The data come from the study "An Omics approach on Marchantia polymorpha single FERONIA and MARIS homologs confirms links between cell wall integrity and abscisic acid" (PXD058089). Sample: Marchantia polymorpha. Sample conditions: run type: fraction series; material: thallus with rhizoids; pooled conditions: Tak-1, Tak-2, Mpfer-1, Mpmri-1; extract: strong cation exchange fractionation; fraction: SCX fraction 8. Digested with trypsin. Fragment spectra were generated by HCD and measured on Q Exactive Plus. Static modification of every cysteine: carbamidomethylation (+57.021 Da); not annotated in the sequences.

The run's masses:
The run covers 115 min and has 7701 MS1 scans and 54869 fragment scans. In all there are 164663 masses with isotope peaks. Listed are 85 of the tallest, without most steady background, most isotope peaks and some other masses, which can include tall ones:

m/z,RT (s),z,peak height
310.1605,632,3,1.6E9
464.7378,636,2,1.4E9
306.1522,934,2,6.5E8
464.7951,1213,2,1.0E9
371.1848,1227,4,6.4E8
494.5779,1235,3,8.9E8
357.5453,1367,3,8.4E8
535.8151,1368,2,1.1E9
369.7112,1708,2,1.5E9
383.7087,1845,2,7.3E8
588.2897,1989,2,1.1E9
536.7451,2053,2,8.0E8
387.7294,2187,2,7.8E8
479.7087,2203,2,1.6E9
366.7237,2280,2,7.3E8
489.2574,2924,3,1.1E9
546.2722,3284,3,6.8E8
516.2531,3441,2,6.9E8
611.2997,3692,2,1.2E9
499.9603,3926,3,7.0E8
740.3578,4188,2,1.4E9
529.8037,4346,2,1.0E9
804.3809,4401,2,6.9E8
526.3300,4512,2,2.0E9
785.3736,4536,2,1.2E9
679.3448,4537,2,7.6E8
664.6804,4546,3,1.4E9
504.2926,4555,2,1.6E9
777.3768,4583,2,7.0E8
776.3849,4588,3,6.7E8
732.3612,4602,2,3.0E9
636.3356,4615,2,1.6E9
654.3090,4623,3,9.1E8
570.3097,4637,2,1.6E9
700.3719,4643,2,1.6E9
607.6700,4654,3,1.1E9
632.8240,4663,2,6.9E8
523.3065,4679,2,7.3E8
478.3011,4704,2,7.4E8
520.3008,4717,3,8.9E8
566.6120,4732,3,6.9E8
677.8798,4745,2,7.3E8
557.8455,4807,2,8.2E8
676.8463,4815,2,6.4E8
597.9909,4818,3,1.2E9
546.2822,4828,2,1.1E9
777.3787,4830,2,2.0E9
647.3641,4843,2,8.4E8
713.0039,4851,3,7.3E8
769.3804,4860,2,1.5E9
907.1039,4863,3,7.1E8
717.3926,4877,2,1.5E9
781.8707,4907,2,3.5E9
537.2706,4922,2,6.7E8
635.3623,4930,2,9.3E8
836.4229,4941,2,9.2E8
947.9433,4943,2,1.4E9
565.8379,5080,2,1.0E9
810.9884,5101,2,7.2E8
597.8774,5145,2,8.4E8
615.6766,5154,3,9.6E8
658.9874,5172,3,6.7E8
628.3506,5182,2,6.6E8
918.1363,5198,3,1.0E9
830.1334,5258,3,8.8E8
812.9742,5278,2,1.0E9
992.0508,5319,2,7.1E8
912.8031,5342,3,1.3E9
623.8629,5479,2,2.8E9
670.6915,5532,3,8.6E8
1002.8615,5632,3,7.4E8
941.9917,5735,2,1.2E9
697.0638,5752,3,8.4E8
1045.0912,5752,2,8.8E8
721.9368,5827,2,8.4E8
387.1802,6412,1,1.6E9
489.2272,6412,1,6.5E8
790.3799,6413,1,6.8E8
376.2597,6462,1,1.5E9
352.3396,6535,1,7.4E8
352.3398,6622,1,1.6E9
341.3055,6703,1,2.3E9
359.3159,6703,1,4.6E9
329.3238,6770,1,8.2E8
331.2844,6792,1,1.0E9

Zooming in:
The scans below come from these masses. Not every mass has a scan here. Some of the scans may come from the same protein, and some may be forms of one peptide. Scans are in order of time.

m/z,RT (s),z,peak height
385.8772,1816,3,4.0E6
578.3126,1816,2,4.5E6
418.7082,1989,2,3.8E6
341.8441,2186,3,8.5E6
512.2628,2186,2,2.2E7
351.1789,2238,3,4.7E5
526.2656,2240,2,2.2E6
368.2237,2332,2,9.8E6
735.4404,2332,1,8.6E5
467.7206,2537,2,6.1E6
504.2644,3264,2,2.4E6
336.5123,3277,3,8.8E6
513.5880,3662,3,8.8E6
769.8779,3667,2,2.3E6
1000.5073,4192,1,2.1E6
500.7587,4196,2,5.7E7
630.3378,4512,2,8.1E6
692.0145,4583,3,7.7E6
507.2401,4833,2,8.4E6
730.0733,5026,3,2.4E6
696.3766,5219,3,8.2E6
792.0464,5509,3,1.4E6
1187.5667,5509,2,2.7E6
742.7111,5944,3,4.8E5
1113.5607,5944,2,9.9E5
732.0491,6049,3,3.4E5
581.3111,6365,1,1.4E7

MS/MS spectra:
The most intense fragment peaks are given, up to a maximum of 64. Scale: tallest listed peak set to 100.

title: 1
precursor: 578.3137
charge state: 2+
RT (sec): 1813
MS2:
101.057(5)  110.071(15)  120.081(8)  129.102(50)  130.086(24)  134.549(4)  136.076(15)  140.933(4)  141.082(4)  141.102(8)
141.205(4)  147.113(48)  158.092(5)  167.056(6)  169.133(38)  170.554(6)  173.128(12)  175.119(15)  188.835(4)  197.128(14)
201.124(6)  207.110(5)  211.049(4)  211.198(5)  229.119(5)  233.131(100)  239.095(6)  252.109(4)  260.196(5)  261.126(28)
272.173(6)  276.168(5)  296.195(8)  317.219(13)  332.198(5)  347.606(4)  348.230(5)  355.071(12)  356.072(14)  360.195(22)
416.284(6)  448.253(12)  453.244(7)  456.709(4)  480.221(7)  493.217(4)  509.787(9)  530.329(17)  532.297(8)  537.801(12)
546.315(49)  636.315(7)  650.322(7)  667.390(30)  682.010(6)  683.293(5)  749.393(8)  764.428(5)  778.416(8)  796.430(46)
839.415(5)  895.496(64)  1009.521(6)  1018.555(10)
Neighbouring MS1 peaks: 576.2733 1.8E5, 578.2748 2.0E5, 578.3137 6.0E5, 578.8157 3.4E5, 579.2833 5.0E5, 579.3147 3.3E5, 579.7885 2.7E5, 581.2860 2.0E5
Annotation:
110.07  imm(H)
129.10  y1-H2O
130.09  y1-NH3
147.11  y1
197.13  b2-CH4SO
201.12  internal VE-CO
229.12  internal VE
233.13  a2
252.11  internal HN
260.20  y2
261.13  b2
296.20  b3-CH4SO
317.22  y3
332.20  a3
360.20  b3
416.28  y4
448.25  y8++
480.22  internal VEHN
530.33  y5
546.32  p-CH4SO++
667.39  y6
778.42  y7-H2O
796.43  y7
839.42  b7
895.50  y8
1009.52  b9
Call: M[Oxidation]IVEHNVGIK (0.99)
From: DUF2470 domain-containing protein (Mp_4g17980, A0AAF6BB14)

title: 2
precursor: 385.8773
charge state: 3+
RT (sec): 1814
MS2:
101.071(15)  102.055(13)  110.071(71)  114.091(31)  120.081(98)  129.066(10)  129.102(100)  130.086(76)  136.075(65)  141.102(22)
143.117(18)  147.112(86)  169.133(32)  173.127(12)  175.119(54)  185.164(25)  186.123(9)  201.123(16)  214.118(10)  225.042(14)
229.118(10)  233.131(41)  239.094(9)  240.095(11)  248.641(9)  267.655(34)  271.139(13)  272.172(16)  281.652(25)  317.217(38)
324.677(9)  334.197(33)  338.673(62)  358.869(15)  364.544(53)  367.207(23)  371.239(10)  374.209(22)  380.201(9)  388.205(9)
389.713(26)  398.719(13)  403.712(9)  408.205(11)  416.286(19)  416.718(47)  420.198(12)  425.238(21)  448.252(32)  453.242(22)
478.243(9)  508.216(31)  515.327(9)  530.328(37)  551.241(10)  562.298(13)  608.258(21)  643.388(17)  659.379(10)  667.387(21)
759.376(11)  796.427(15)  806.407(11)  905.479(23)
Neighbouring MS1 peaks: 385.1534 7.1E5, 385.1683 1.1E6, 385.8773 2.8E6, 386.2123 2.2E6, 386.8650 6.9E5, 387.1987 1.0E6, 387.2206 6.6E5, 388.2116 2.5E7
The same neutral mass as scan 1, at another charge and at about the same time. Shared peaks include that scan's y1, y3, y4, y5, y6, y7 and y8++.
Annotation:
102.06  imm(E)
110.07  imm(H)
129.10  y1-H2O
130.09  y1-NH3
147.11  y1
233.13  a2
271.14  internal NVG
317.22  y3
334.20  y6++
364.54  p-CH4SO+++
380.20  p-NH3+++
389.71  y7-H2O++
398.72  y7++
416.29  y4
425.24  b4-CH4SO
448.25  y8++
530.33  y5
562.30  b5-CH4SO
667.39  y6
796.43  y7
Call: M[Oxidation]IVEHNVGIK (0.99)
From: DUF2470 domain-containing protein (Mp_4g17980, A0AAF6BB14)

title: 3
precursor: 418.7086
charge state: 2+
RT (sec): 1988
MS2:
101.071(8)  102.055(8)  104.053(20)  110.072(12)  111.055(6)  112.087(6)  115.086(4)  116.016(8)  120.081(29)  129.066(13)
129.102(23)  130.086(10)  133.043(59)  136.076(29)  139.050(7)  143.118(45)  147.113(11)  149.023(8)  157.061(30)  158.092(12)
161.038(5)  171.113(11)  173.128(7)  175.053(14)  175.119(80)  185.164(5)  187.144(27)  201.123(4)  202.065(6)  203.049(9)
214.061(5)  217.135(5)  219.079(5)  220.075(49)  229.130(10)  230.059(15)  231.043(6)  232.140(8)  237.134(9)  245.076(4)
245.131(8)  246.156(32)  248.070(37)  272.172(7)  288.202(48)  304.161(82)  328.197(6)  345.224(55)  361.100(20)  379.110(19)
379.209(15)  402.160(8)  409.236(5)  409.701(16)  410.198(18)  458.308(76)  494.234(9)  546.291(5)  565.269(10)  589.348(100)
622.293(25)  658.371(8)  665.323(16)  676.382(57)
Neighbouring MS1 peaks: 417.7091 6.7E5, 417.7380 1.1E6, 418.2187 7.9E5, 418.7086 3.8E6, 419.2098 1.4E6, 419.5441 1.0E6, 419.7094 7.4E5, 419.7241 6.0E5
Annotation:
104.05  imm(M)
112.09  imm(R-NH3)
133.04  a1
143.12  internal VA-CO
158.09  y1-NH3
171.11  internal VA
175.12  y1
217.14  internal ML-CO
219.08  internal SM
220.08  a2
229.13  y2-NH3
230.06  b2-H2O
245.13  internal ML
246.16  y2
248.07  b2
328.20  y3-NH3
345.22  y3
361.10  b3-H2O
379.11  b3
409.70  p-H2O++
410.20  p-NH3++
458.31  y4
589.35  y5
658.37  y6-H2O
676.38  y6
Call: CSMLVAR (0.99)
From: DUF2470 domain-containing protein (Mp_4g17980, A0AAF6BB14)

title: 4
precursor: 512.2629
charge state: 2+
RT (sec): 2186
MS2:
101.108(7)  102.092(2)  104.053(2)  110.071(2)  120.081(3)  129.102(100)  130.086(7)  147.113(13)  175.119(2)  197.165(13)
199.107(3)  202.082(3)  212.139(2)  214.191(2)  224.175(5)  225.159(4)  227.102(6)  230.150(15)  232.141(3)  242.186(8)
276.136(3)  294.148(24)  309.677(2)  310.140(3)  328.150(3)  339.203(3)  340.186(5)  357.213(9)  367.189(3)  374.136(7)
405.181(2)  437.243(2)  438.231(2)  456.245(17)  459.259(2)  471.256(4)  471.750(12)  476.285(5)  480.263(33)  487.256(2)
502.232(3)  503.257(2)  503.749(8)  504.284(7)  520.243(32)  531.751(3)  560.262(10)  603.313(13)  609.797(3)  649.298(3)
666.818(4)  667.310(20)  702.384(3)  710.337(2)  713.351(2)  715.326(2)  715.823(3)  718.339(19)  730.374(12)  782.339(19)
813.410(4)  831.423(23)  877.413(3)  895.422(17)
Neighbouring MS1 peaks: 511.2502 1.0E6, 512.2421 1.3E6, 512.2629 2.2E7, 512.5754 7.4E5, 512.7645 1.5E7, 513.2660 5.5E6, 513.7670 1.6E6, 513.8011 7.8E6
Annotation:
101.11  a1
104.05  imm(M)
120.08  imm(F)
129.10  y1-H2O
130.09  y1-NH3
147.11  y1
214.19  a2
224.18  b2-H2O
225.16  b2-NH3
230.15  y2-CH4SO
242.19  b2
276.14  y2-H2O
294.15  y2
339.20  b3-H2O
340.19  b3-NH3
357.21  b3
374.14  internal PEM[Oxidation]
405.18  y3-H2O
456.25  y4-CH4SO
476.29  a4
480.26  p-CH4SO++
487.26  b4-NH3
502.23  y4-H2O
503.26  p-H2O++
503.75  p-NH3++
504.28  b4
520.24  y4
603.31  y5-CH4SO
649.30  y5-H2O
667.31  y5
702.38  a6
713.35  b6-NH3
718.34  y6-CH4SO
730.37  b6
782.34  y6
813.41  b7-CH4SO
831.42  y7-CH4SO
877.41  b7
895.42  y7
Call: KLDFPEM[Oxidation]K (0.99)
From: Lactoylglutathione lyase (Mp_1g15780, A0AAF6AQL1)

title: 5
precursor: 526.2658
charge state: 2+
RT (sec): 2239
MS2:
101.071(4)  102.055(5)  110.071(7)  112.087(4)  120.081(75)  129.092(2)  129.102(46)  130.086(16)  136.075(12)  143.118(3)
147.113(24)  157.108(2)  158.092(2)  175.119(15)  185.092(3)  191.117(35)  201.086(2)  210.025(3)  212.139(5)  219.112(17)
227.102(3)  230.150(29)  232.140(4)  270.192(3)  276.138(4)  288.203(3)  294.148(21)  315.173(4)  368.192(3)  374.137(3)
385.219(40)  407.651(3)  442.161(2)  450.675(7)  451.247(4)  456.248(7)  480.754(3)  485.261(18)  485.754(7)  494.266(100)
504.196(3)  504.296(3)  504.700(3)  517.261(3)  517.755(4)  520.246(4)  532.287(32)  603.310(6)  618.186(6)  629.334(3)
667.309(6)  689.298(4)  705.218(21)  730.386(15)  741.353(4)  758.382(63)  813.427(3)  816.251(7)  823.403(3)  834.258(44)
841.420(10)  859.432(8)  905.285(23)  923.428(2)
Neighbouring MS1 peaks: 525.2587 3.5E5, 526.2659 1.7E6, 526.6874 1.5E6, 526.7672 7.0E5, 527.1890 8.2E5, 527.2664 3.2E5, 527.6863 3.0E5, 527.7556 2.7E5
Annotation:
102.06  imm(E)
112.09  imm(R-NH3)
120.08  imm(F)
129.10  y1-H2O
130.09  y1-NH3
147.11  y1
230.15  y2-CH4SO
270.19  b2
276.14  y2-H2O
294.15  y2
315.17  b5++
368.19  b3-NH3
374.14  internal PEM[Oxidation]
385.22  b3
456.25  y4-CH4SO
494.27  p-CH4SO++
504.30  a4
517.26  p-H2O++
517.76  p-NH3++
520.25  y4
532.29  b4
603.31  y5-CH4SO
629.33  b5
667.31  y5
730.39  a6
741.35  b6-NH3
758.38  b6
841.42  b7-CH4SO
Call: RLDFPEM[Oxidation]K (0.99)
From: a variant or close relative of Lactoylglutathione lyase (Mp_1g15780, A0AAF6AQL1)

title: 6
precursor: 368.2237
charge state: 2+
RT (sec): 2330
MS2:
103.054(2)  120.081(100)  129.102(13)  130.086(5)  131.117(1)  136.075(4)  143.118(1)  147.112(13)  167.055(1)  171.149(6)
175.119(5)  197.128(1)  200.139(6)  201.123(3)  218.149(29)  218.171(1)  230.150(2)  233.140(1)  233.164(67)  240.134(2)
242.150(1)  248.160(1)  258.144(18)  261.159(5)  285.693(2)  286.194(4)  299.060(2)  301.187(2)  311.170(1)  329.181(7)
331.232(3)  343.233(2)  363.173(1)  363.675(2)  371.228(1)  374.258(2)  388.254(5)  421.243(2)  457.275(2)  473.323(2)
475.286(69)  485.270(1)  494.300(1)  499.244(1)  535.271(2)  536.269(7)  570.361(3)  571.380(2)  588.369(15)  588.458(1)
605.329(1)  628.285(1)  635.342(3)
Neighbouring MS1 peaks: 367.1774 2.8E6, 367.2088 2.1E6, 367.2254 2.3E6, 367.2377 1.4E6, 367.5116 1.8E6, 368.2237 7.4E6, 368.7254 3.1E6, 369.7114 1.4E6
Annotation:
120.08  imm(F)
129.10  y1-H2O
130.09  y1-NH3
147.11  y1
200.14  y2-H2O
201.12  y2-NH3
218.15  y2
233.16  a2
240.13  internal ISG-H2O
242.15  internal GIA
258.14  internal ISG
261.16  b2
329.18  internal SGIA
331.23  y3
371.23  y4-NH3
388.25  y4
457.28  y5-H2O
475.29  y5
570.36  y6-H2O
588.37  y6
Call: FISGIAK (0.99)
From: DUF2470 domain-containing protein (Mp_4g17980, A0AAF6BB14)

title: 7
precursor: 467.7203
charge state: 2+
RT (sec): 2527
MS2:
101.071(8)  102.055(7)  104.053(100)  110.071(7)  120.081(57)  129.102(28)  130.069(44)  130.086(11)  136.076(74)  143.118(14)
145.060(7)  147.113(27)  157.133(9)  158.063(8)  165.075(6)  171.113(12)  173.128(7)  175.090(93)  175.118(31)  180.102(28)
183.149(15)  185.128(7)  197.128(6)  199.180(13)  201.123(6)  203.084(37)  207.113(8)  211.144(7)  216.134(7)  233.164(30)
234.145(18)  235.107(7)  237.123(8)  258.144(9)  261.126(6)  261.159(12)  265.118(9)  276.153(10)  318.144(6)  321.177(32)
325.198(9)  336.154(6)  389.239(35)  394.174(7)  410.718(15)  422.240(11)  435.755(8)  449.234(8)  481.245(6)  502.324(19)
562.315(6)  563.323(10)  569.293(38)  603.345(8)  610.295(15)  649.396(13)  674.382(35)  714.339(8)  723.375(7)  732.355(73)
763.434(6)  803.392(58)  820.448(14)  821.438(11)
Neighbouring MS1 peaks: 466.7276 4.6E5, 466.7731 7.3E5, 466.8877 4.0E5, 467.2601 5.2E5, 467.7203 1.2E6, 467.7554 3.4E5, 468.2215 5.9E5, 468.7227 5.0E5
Annotation:
104.05  imm(M)
120.08  imm(F)
129.10  y1-H2O
130.09  y1-NH3
136.08  imm(Y)
147.11  y1
175.09  a2
203.08  b2
207.11  internal AY-CO
216.13  y2-H2O
234.15  y2
235.11  internal AY
237.12  internal YT-CO
265.12  internal YT
318.14  internal AYT-H2O
321.18  y3
336.15  internal AYT
569.29  y5
714.34  y6-H2O
732.36  y6
803.39  y7
Call: MAYTFSSK (0.99)
From: Lactoylglutathione lyase (Mp_1g15780, A0AAF6AQL1)

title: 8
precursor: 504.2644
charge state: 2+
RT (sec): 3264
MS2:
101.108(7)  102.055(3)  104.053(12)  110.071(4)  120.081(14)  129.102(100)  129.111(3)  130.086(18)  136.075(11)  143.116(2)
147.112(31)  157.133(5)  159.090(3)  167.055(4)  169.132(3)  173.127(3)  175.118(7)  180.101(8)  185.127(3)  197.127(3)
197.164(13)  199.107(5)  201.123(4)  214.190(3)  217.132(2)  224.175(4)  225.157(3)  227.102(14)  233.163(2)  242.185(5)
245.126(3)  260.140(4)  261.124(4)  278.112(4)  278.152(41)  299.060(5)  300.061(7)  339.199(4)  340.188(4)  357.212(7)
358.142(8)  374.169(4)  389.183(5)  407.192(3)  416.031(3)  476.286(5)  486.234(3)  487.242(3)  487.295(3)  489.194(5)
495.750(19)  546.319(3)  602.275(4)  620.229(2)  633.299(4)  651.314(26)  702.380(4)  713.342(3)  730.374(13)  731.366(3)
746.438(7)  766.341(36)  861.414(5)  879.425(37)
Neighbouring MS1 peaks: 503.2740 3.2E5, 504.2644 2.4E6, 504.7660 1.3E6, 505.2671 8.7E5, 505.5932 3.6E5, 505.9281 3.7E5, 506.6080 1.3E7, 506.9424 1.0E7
Compared with scan 4, this peptide measures about 16.00 Da lighter. The peaks in common include that scan's b2, b3, b6 and y1. Shifted by that mass: that scan's b7 to 861.41, y2 to 278.15, y5 to 651.31, y6 to 766.34, y7 to 879.43.
Annotation:
101.11  a1
102.06  imm(E)
104.05  imm(M)
120.08  imm(F)
129.10  y1-H2O
130.09  y1-NH3
147.11  y1
199.11  internal PE-CO
214.19  a2
217.13  internal FP-CO
224.18  b2-H2O
225.16  b2-NH3
227.10  internal PE
242.19  b2
245.13  internal FP
260.14  y2-H2O
261.12  y2-NH3
278.15  y2
339.20  b3-H2O
340.19  b3-NH3
357.21  b3
358.14  internal PEM
374.17  internal FPE
389.18  y3-H2O
407.19  y3
486.23  y4-H2O
489.19  internal DFPE
495.75  p-NH3++
633.30  y5-H2O
651.31  y5
702.38  a6
713.34  b6-NH3
730.37  b6
766.34  y6
861.41  b7
879.43  y7
Call: KLDFPEMK (0.99)
From: Lactoylglutathione lyase (Mp_1g15780, A0AAF6AQL1)

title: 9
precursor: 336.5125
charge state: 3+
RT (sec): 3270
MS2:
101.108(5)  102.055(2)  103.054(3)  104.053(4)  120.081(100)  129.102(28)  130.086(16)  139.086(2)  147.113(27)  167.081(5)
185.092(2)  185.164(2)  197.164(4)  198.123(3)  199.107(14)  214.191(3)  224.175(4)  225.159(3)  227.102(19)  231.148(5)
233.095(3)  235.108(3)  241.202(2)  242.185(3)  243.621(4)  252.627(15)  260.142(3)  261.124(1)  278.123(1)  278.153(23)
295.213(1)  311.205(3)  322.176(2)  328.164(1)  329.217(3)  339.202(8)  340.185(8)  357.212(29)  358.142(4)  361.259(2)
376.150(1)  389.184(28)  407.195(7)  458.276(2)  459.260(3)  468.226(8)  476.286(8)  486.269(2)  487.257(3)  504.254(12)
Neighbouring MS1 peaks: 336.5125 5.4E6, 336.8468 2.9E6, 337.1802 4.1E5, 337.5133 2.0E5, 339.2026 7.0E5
The same neutral mass as scan 8, at another charge and at about the same time. The peaks in common include scan 8's b2, b3, y1, y2 and y3.
Annotation:
101.11  a1
102.06  imm(E)
104.05  imm(M)
120.08  imm(F)
129.10  y1-H2O
130.09  y1-NH3
147.11  y1
199.11  internal PE-CO
214.19  a2
224.18  b2-H2O
225.16  b2-NH3
227.10  internal PE
242.19  b2
243.62  y4-H2O++
252.63  y4++
260.14  y2-H2O
261.12  y2-NH3
278.15  y2
329.22  a3
339.20  b3-H2O
340.19  b3-NH3
357.21  b3
358.14  internal PEM
389.18  y3-H2O
407.20  y3
486.27  b4-H2O
487.26  b4-NH3
Call: KLDFPEMK (0.99)
From: Lactoylglutathione lyase (Mp_1g15780, A0AAF6AQL1)

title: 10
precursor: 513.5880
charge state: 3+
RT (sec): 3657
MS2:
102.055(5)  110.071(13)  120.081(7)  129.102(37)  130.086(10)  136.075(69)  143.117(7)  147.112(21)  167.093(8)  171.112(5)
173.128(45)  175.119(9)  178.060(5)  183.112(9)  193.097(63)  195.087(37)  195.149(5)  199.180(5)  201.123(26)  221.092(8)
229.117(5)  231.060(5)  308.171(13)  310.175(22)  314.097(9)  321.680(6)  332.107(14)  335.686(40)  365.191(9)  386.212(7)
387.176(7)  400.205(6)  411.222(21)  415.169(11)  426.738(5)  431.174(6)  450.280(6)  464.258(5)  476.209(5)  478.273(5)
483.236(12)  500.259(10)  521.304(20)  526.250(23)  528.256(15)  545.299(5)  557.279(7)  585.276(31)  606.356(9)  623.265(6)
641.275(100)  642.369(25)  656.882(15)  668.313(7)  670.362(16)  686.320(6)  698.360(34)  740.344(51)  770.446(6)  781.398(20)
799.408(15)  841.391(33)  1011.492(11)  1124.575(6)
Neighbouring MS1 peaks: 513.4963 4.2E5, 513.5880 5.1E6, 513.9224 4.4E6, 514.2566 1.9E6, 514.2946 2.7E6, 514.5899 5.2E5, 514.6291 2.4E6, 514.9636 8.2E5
Annotation:
110.07  imm(H)
129.10  y1-H2O
130.09  y1-NH3
136.08  imm(Y)
143.12  internal IG-CO
147.11  y1
167.09  internal GH-CO
171.11  internal IG
173.13  internal TV-CO
183.11  internal TV-H2O
193.10  a2
195.09  internal GH
201.12  internal TV
221.09  b2
231.06  internal DD
308.17  internal GHI
310.18  y2
314.10  internal DDT-H2O
332.11  internal DDT
365.19  internal GHIG
387.18  a4
400.21  b8++
411.22  y3
415.17  b4
431.17  internal TVDD
500.26  a5
526.25  y4
528.26  b5
557.28  a6
585.28  b6
623.27  y5-H2O
641.28  y5
670.36  a7
698.36  b7
740.34  y6
781.40  b8-H2O
799.41  b8
841.39  y7
1011.49  y9
1124.58  y10
Call: GYGHIGITVDDTYK (0.99)
From: Lactoylglutathione lyase (Mp_1g15780, A0AAF6AQL1)

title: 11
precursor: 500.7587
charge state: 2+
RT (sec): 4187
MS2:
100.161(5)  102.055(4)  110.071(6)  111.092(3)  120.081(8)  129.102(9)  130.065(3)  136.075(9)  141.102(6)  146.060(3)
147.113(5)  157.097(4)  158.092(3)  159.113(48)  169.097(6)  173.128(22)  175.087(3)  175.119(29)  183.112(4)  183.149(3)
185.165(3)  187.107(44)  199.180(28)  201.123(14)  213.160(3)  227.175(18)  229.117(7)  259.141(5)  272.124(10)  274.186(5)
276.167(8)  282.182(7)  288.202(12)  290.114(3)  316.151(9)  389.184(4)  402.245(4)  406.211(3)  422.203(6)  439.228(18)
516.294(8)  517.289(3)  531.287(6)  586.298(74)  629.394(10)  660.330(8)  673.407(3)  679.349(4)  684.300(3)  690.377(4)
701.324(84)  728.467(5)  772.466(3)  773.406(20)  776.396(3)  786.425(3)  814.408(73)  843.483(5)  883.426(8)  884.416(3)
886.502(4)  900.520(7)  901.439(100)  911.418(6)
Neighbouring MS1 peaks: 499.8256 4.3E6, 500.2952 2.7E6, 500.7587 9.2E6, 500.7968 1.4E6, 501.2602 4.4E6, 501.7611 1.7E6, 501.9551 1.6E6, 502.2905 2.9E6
Annotation:
120.08  imm(F)
136.08  imm(Y)
158.09  y1-NH3
159.11  a2
169.10  b2-H2O
173.13  internal SL-CO
175.12  y1
183.11  internal SL-H2O
187.11  b2
201.12  internal SL
229.12  internal LD
259.14  y2-NH3
276.17  y2
282.18  b3-H2O
316.15  internal SLD
422.20  y3-NH3
439.23  y3
586.30  y4
684.30  y5-NH3
701.32  y5
814.41  y6
883.43  y7-H2O
884.42  y7-NH3
901.44  y7
Call: VSLDFYTR (0.99)
From: Lactoylglutathione lyase (Mp_1g15780, A0AAF6AQL1)

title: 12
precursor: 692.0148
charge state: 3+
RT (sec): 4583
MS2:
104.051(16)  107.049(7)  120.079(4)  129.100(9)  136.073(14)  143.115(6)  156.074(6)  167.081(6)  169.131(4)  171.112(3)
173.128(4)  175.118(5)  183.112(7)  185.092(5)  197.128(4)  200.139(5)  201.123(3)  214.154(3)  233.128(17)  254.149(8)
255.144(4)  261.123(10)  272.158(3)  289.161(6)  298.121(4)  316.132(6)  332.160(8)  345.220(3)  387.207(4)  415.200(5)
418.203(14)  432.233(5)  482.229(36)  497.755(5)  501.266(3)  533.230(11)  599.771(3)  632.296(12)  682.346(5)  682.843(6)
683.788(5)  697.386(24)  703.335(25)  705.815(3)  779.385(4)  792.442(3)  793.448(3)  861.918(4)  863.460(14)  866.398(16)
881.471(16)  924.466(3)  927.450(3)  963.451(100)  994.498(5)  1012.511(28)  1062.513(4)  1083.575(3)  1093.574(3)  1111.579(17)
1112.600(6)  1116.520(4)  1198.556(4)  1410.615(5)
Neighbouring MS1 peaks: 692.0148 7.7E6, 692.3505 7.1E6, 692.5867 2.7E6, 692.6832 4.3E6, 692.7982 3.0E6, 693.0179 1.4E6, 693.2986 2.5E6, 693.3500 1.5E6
Annotation:
104.05  imm(M)
136.07  imm(Y)
167.08  internal SP-H2O
171.11  internal AV
175.12  y1
185.09  internal SP
197.13  internal PV
233.13  internal PY-CO
261.12  internal PY
289.16  y3
298.12  internal PSM-H2O
316.13  internal PSM
332.16  internal PYA
415.20  internal VPSM
418.20  y4
432.23  b9-H2O++
482.23  y9++
497.76  b10-H2O++
501.27  b5
533.23  y5
632.30  y6
697.39  b7
703.34  y7
863.46  b9-H2O
866.40  y8
881.47  b9
963.45  y9
994.50  b10-H2O
1012.51  b10
1062.51  y10
1093.57  b11-H2O
1111.58  b11
Call: KLDGSPVPSMVPYAVDEGGR (0.99)
From: DUF2470 domain-containing protein (Mp_4g17980, A0AAF6BB14)

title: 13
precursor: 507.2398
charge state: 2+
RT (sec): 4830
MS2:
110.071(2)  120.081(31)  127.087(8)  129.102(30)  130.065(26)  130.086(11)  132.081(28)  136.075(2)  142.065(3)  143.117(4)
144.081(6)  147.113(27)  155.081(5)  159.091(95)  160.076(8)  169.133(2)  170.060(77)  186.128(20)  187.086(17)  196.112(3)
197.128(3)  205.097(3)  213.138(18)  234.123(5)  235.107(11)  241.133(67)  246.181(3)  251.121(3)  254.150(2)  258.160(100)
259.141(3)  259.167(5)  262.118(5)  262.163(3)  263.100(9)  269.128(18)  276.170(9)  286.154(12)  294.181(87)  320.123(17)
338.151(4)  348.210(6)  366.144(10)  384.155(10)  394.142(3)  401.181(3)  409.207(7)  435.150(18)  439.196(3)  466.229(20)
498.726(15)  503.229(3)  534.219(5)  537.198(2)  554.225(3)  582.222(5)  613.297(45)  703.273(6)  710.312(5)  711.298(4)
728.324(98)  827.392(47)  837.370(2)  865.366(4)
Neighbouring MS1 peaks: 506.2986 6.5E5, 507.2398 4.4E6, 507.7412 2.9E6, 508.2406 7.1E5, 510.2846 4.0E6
Annotation:
120.08  imm(F)
129.10  y1-H2O
130.09  y1-NH3
147.11  y1
159.09  imm(W)
205.10  internal FG
258.16  a2
276.17  y2-H2O
286.15  b2
294.18  y2
320.12  internal DFG
401.18  b3
409.21  y3
435.15  internal DFGD
466.23  y4
498.73  p-NH3++
613.30  y5
710.31  y6-H2O
711.30  y6-NH3
728.32  y6
827.39  y7
Call: WVDFGDFK (0.99)
From: DUF2470 domain-containing protein (Mp_4g17980, A0AAF6BB14)

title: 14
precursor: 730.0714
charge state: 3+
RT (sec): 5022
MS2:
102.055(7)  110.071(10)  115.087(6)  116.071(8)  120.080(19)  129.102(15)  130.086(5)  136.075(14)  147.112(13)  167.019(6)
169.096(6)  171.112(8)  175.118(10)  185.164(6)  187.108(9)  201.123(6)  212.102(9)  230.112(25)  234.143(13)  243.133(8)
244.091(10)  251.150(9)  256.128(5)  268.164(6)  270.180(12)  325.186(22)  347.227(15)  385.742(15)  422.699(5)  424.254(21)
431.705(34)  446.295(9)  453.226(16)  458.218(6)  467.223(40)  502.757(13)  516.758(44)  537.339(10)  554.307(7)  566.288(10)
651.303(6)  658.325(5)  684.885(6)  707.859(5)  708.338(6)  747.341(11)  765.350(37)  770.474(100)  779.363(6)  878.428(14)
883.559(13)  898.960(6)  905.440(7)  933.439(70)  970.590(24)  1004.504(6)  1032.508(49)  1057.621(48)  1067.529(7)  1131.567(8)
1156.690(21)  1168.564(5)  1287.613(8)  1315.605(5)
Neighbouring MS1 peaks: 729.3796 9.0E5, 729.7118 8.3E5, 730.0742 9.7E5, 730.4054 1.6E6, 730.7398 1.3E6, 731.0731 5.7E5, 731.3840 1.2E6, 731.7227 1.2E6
Annotation:
102.06  imm(E)
110.07  imm(H)
129.10  y1-H2O
130.09  y1-NH3
147.11  y1
169.10  internal PA
171.11  internal AV
187.11  internal VS
201.12  internal SL
212.10  internal PN
234.14  y2
244.09  internal EGG
251.15  b2
268.16  internal PAV
270.18  internal AVV
325.19  internal LPN
347.23  y3
385.74  y7++
422.70  b9-H2O++
424.25  internal PNLV
431.71  b9++
446.30  y4
458.22  b10-H2O++
467.22  b10++
516.76  b11++
537.34  internal PNLVI
566.29  b12++
651.30  b6
747.34  b8-H2O
765.35  b8
770.47  y7
883.56  y8
905.44  a10
933.44  b10
970.59  y9
1032.51  b11
1057.62  y10
1131.57  b12
1156.69  y11
Call: LHGVDEGGPAVVSSLPNLVISK (0.99)
From: Cleavage and polyadenylation specificity factor subunit 1 (AXG93_4542s1480, A0A176W0N2)

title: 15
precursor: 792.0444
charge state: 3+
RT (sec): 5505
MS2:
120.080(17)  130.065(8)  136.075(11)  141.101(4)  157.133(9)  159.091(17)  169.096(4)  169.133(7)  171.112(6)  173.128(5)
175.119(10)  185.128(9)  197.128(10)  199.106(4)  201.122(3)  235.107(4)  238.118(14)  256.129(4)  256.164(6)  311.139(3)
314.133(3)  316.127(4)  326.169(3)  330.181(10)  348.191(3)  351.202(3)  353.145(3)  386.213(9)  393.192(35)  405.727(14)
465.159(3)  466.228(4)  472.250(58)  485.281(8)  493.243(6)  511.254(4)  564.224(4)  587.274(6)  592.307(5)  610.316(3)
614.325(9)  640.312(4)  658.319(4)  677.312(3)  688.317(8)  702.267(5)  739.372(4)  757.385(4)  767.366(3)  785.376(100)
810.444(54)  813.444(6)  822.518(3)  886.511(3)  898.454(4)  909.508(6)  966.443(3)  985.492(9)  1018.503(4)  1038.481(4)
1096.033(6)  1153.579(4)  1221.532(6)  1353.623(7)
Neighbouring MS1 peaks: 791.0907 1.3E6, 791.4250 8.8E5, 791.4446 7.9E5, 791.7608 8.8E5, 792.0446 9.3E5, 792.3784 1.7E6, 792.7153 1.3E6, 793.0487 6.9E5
Annotation:
120.08  imm(F)
136.08  imm(Y)
141.10  internal PA-CO
169.10  internal PA
171.11  internal PT-CO
173.13  internal SL-CO
175.12  y1
199.11  internal PT
201.12  internal SL
235.11  b2
238.12  internal PAS-H2O
256.13  internal PAS
311.14  internal YF
314.13  internal PTD
330.18  b3-H2O
348.19  b3
393.19  y7++
465.16  internal GYED
472.25  y4
493.24  y9++
511.25  b4
587.27  y5
640.31  b5-H2O
658.32  b5
688.32  y6
739.37  b6-H2O
757.39  b6
767.37  y7-H2O
785.38  y7
898.45  y8
985.49  y9
1153.58  y11
1221.53  b10
Call: FSLYFVGYEDPASIPTDPAER (0.99)
From: Lactoylglutathione lyase (Mp_1g15780, A0AAF6AQL1)

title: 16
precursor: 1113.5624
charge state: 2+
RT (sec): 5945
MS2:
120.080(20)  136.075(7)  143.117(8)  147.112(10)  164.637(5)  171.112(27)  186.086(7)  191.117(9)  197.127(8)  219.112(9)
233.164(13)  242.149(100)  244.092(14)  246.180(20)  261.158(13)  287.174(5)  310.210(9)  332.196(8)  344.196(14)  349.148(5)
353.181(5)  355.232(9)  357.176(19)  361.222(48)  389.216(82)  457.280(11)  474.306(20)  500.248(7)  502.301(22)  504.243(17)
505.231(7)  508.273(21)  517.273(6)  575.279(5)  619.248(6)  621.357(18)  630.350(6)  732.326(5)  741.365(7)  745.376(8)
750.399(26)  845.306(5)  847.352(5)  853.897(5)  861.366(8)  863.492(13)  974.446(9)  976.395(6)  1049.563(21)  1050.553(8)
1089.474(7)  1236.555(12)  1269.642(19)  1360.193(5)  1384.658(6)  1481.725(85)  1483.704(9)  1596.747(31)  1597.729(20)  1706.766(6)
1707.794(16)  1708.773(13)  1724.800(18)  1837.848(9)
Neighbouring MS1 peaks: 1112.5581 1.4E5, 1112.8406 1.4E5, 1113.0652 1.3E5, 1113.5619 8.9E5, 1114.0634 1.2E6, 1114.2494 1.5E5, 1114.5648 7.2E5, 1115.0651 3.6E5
Annotation:
120.08  imm(F)
136.08  imm(Y)
143.12  a2
147.11  y1
171.11  b2
191.12  internal AF-CO
219.11  internal AF
233.16  internal FI-CO
242.15  b3
244.09  internal QD
246.18  y2
261.16  internal FI
332.20  internal LAF
357.18  internal IQD
361.22  a4
389.22  b4
474.31  a5
502.30  b5
504.24  internal FIQD
508.27  y4
619.25  internal PDGYW
621.36  y5
732.33  internal PDGYWI
741.37  y12++
745.38  b7
750.40  y6
853.90  y14-H2O++
1049.56  y8
1269.64  y10
1384.66  y11
1481.73  y12
1596.75  y13
1707.79  y14-NH3
1724.80  y14
Call: GLAFIQDPDGYWIEIFDVK (0.99)
From: Lactoylglutathione lyase (Mp_1g15780, A0AAF6AQL1)

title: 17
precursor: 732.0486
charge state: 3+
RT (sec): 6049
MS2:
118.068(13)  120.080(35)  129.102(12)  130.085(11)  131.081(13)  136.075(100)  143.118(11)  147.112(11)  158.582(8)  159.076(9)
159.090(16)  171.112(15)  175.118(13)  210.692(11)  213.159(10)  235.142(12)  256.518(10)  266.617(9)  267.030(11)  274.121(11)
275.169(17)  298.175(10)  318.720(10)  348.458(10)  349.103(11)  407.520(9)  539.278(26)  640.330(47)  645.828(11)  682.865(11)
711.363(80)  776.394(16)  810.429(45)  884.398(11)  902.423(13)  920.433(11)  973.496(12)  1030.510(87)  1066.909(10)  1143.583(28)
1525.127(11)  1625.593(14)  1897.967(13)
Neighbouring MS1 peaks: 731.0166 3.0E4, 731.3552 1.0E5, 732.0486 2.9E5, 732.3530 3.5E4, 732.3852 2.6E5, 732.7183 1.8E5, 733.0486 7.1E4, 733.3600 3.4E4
Annotation:
120.08  imm(F)
129.10  y1-H2O
130.09  y1-NH3
131.08  a2
136.08  imm(Y)
143.12  internal LG-CO
147.11  y1
159.08  b2
171.11  internal LG
275.17  y3
539.28  y5
640.33  y6
711.36  y7
810.43  y8
920.43  b9-H2O
973.50  y9
1030.51  y10
1143.58  y11
Call: ASTDTFITTILGYVATTYGAK (0.99)
From: Spherulation-specific family 4 (AXG93_1864s1480, A0A176WPH7)

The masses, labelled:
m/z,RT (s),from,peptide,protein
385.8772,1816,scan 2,M[Oxidation]IVEHNVGIK,DUF2470 domain-containing protein (A0AAF6BB14)
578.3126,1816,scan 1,M[Oxidation]IVEHNVGIK,DUF2470 domain-containing protein (A0AAF6BB14)
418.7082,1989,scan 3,CSMLVAR,DUF2470 domain-containing protein (A0AAF6BB14)
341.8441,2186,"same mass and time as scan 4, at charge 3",KLDFPEM[Oxidation]K,Lactoylglutathione lyase (A0AAF6AQL1)
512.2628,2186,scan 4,KLDFPEM[Oxidation]K,Lactoylglutathione lyase (A0AAF6AQL1)
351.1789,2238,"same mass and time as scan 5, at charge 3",RLDFPEM[Oxidation]K,a variant or close relative of Lactoylglutathione lyase (A0AAF6AQL1)
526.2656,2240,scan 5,RLDFPEM[Oxidation]K,a variant or close relative of Lactoylglutathione lyase (A0AAF6AQL1)
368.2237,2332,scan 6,FISGIAK,DUF2470 domain-containing protein (A0AAF6BB14)
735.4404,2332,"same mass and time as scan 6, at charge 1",FISGIAK,DUF2470 domain-containing protein (A0AAF6BB14)
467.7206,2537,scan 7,MAYTFSSK,Lactoylglutathione lyase (A0AAF6AQL1)
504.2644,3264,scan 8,KLDFPEMK,Lactoylglutathione lyase (A0AAF6AQL1)
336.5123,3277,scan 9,KLDFPEMK,Lactoylglutathione lyase (A0AAF6AQL1)
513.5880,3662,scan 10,GYGHIGITVDDTYK,Lactoylglutathione lyase (A0AAF6AQL1)
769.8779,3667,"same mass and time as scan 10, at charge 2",GYGHIGITVDDTYK,Lactoylglutathione lyase (A0AAF6AQL1)
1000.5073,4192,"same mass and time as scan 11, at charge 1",VSLDFYTR,Lactoylglutathione lyase (A0AAF6AQL1)
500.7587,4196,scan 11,VSLDFYTR,Lactoylglutathione lyase (A0AAF6AQL1)
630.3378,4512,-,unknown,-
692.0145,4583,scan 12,KLDGSPVPSMVPYAVDEGGR,DUF2470 domain-containing protein (A0AAF6BB14)
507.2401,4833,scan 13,WVDFGDFK,DUF2470 domain-containing protein (A0AAF6BB14)
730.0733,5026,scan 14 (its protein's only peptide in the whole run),LHGVDEGGPAVVSSLPNLVISK,Cleavage and polyadenylation specificity factor subunit 1 (A0A176W0N2) (rests on one peptide)
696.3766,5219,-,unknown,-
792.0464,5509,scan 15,FSLYFVGYEDPASIPTDPAER,Lactoylglutathione lyase (A0AAF6AQL1)
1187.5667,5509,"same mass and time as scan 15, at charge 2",FSLYFVGYEDPASIPTDPAER,Lactoylglutathione lyase (A0AAF6AQL1)
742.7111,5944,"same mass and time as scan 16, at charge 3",GLAFIQDPDGYWIEIFDVK,Lactoylglutathione lyase (A0AAF6AQL1)
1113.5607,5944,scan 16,GLAFIQDPDGYWIEIFDVK,Lactoylglutathione lyase (A0AAF6AQL1)
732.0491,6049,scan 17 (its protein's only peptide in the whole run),ASTDTFITTILGYVATTYGAK,Spherulation-specific family 4 (A0A176WPH7) (rests on one peptide)
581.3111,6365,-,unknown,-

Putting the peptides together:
- Scans 1, 2, 3, 6, 12 and 13: 5 peptides of DUF2470 domain-containing protein (Mp_4g17980, A0AAF6BB14). These scans cover residues 162-181, 202-208, 248-255, 266-272 and 314-323 of its 378 residues.
- Scans 4, 5, 7, 8, 9, 10, 11, 15 and 16: 7 peptides of Lactoylglutathione lyase (Mp_1g15780, A0AAF6AQL1) or of its close relatives.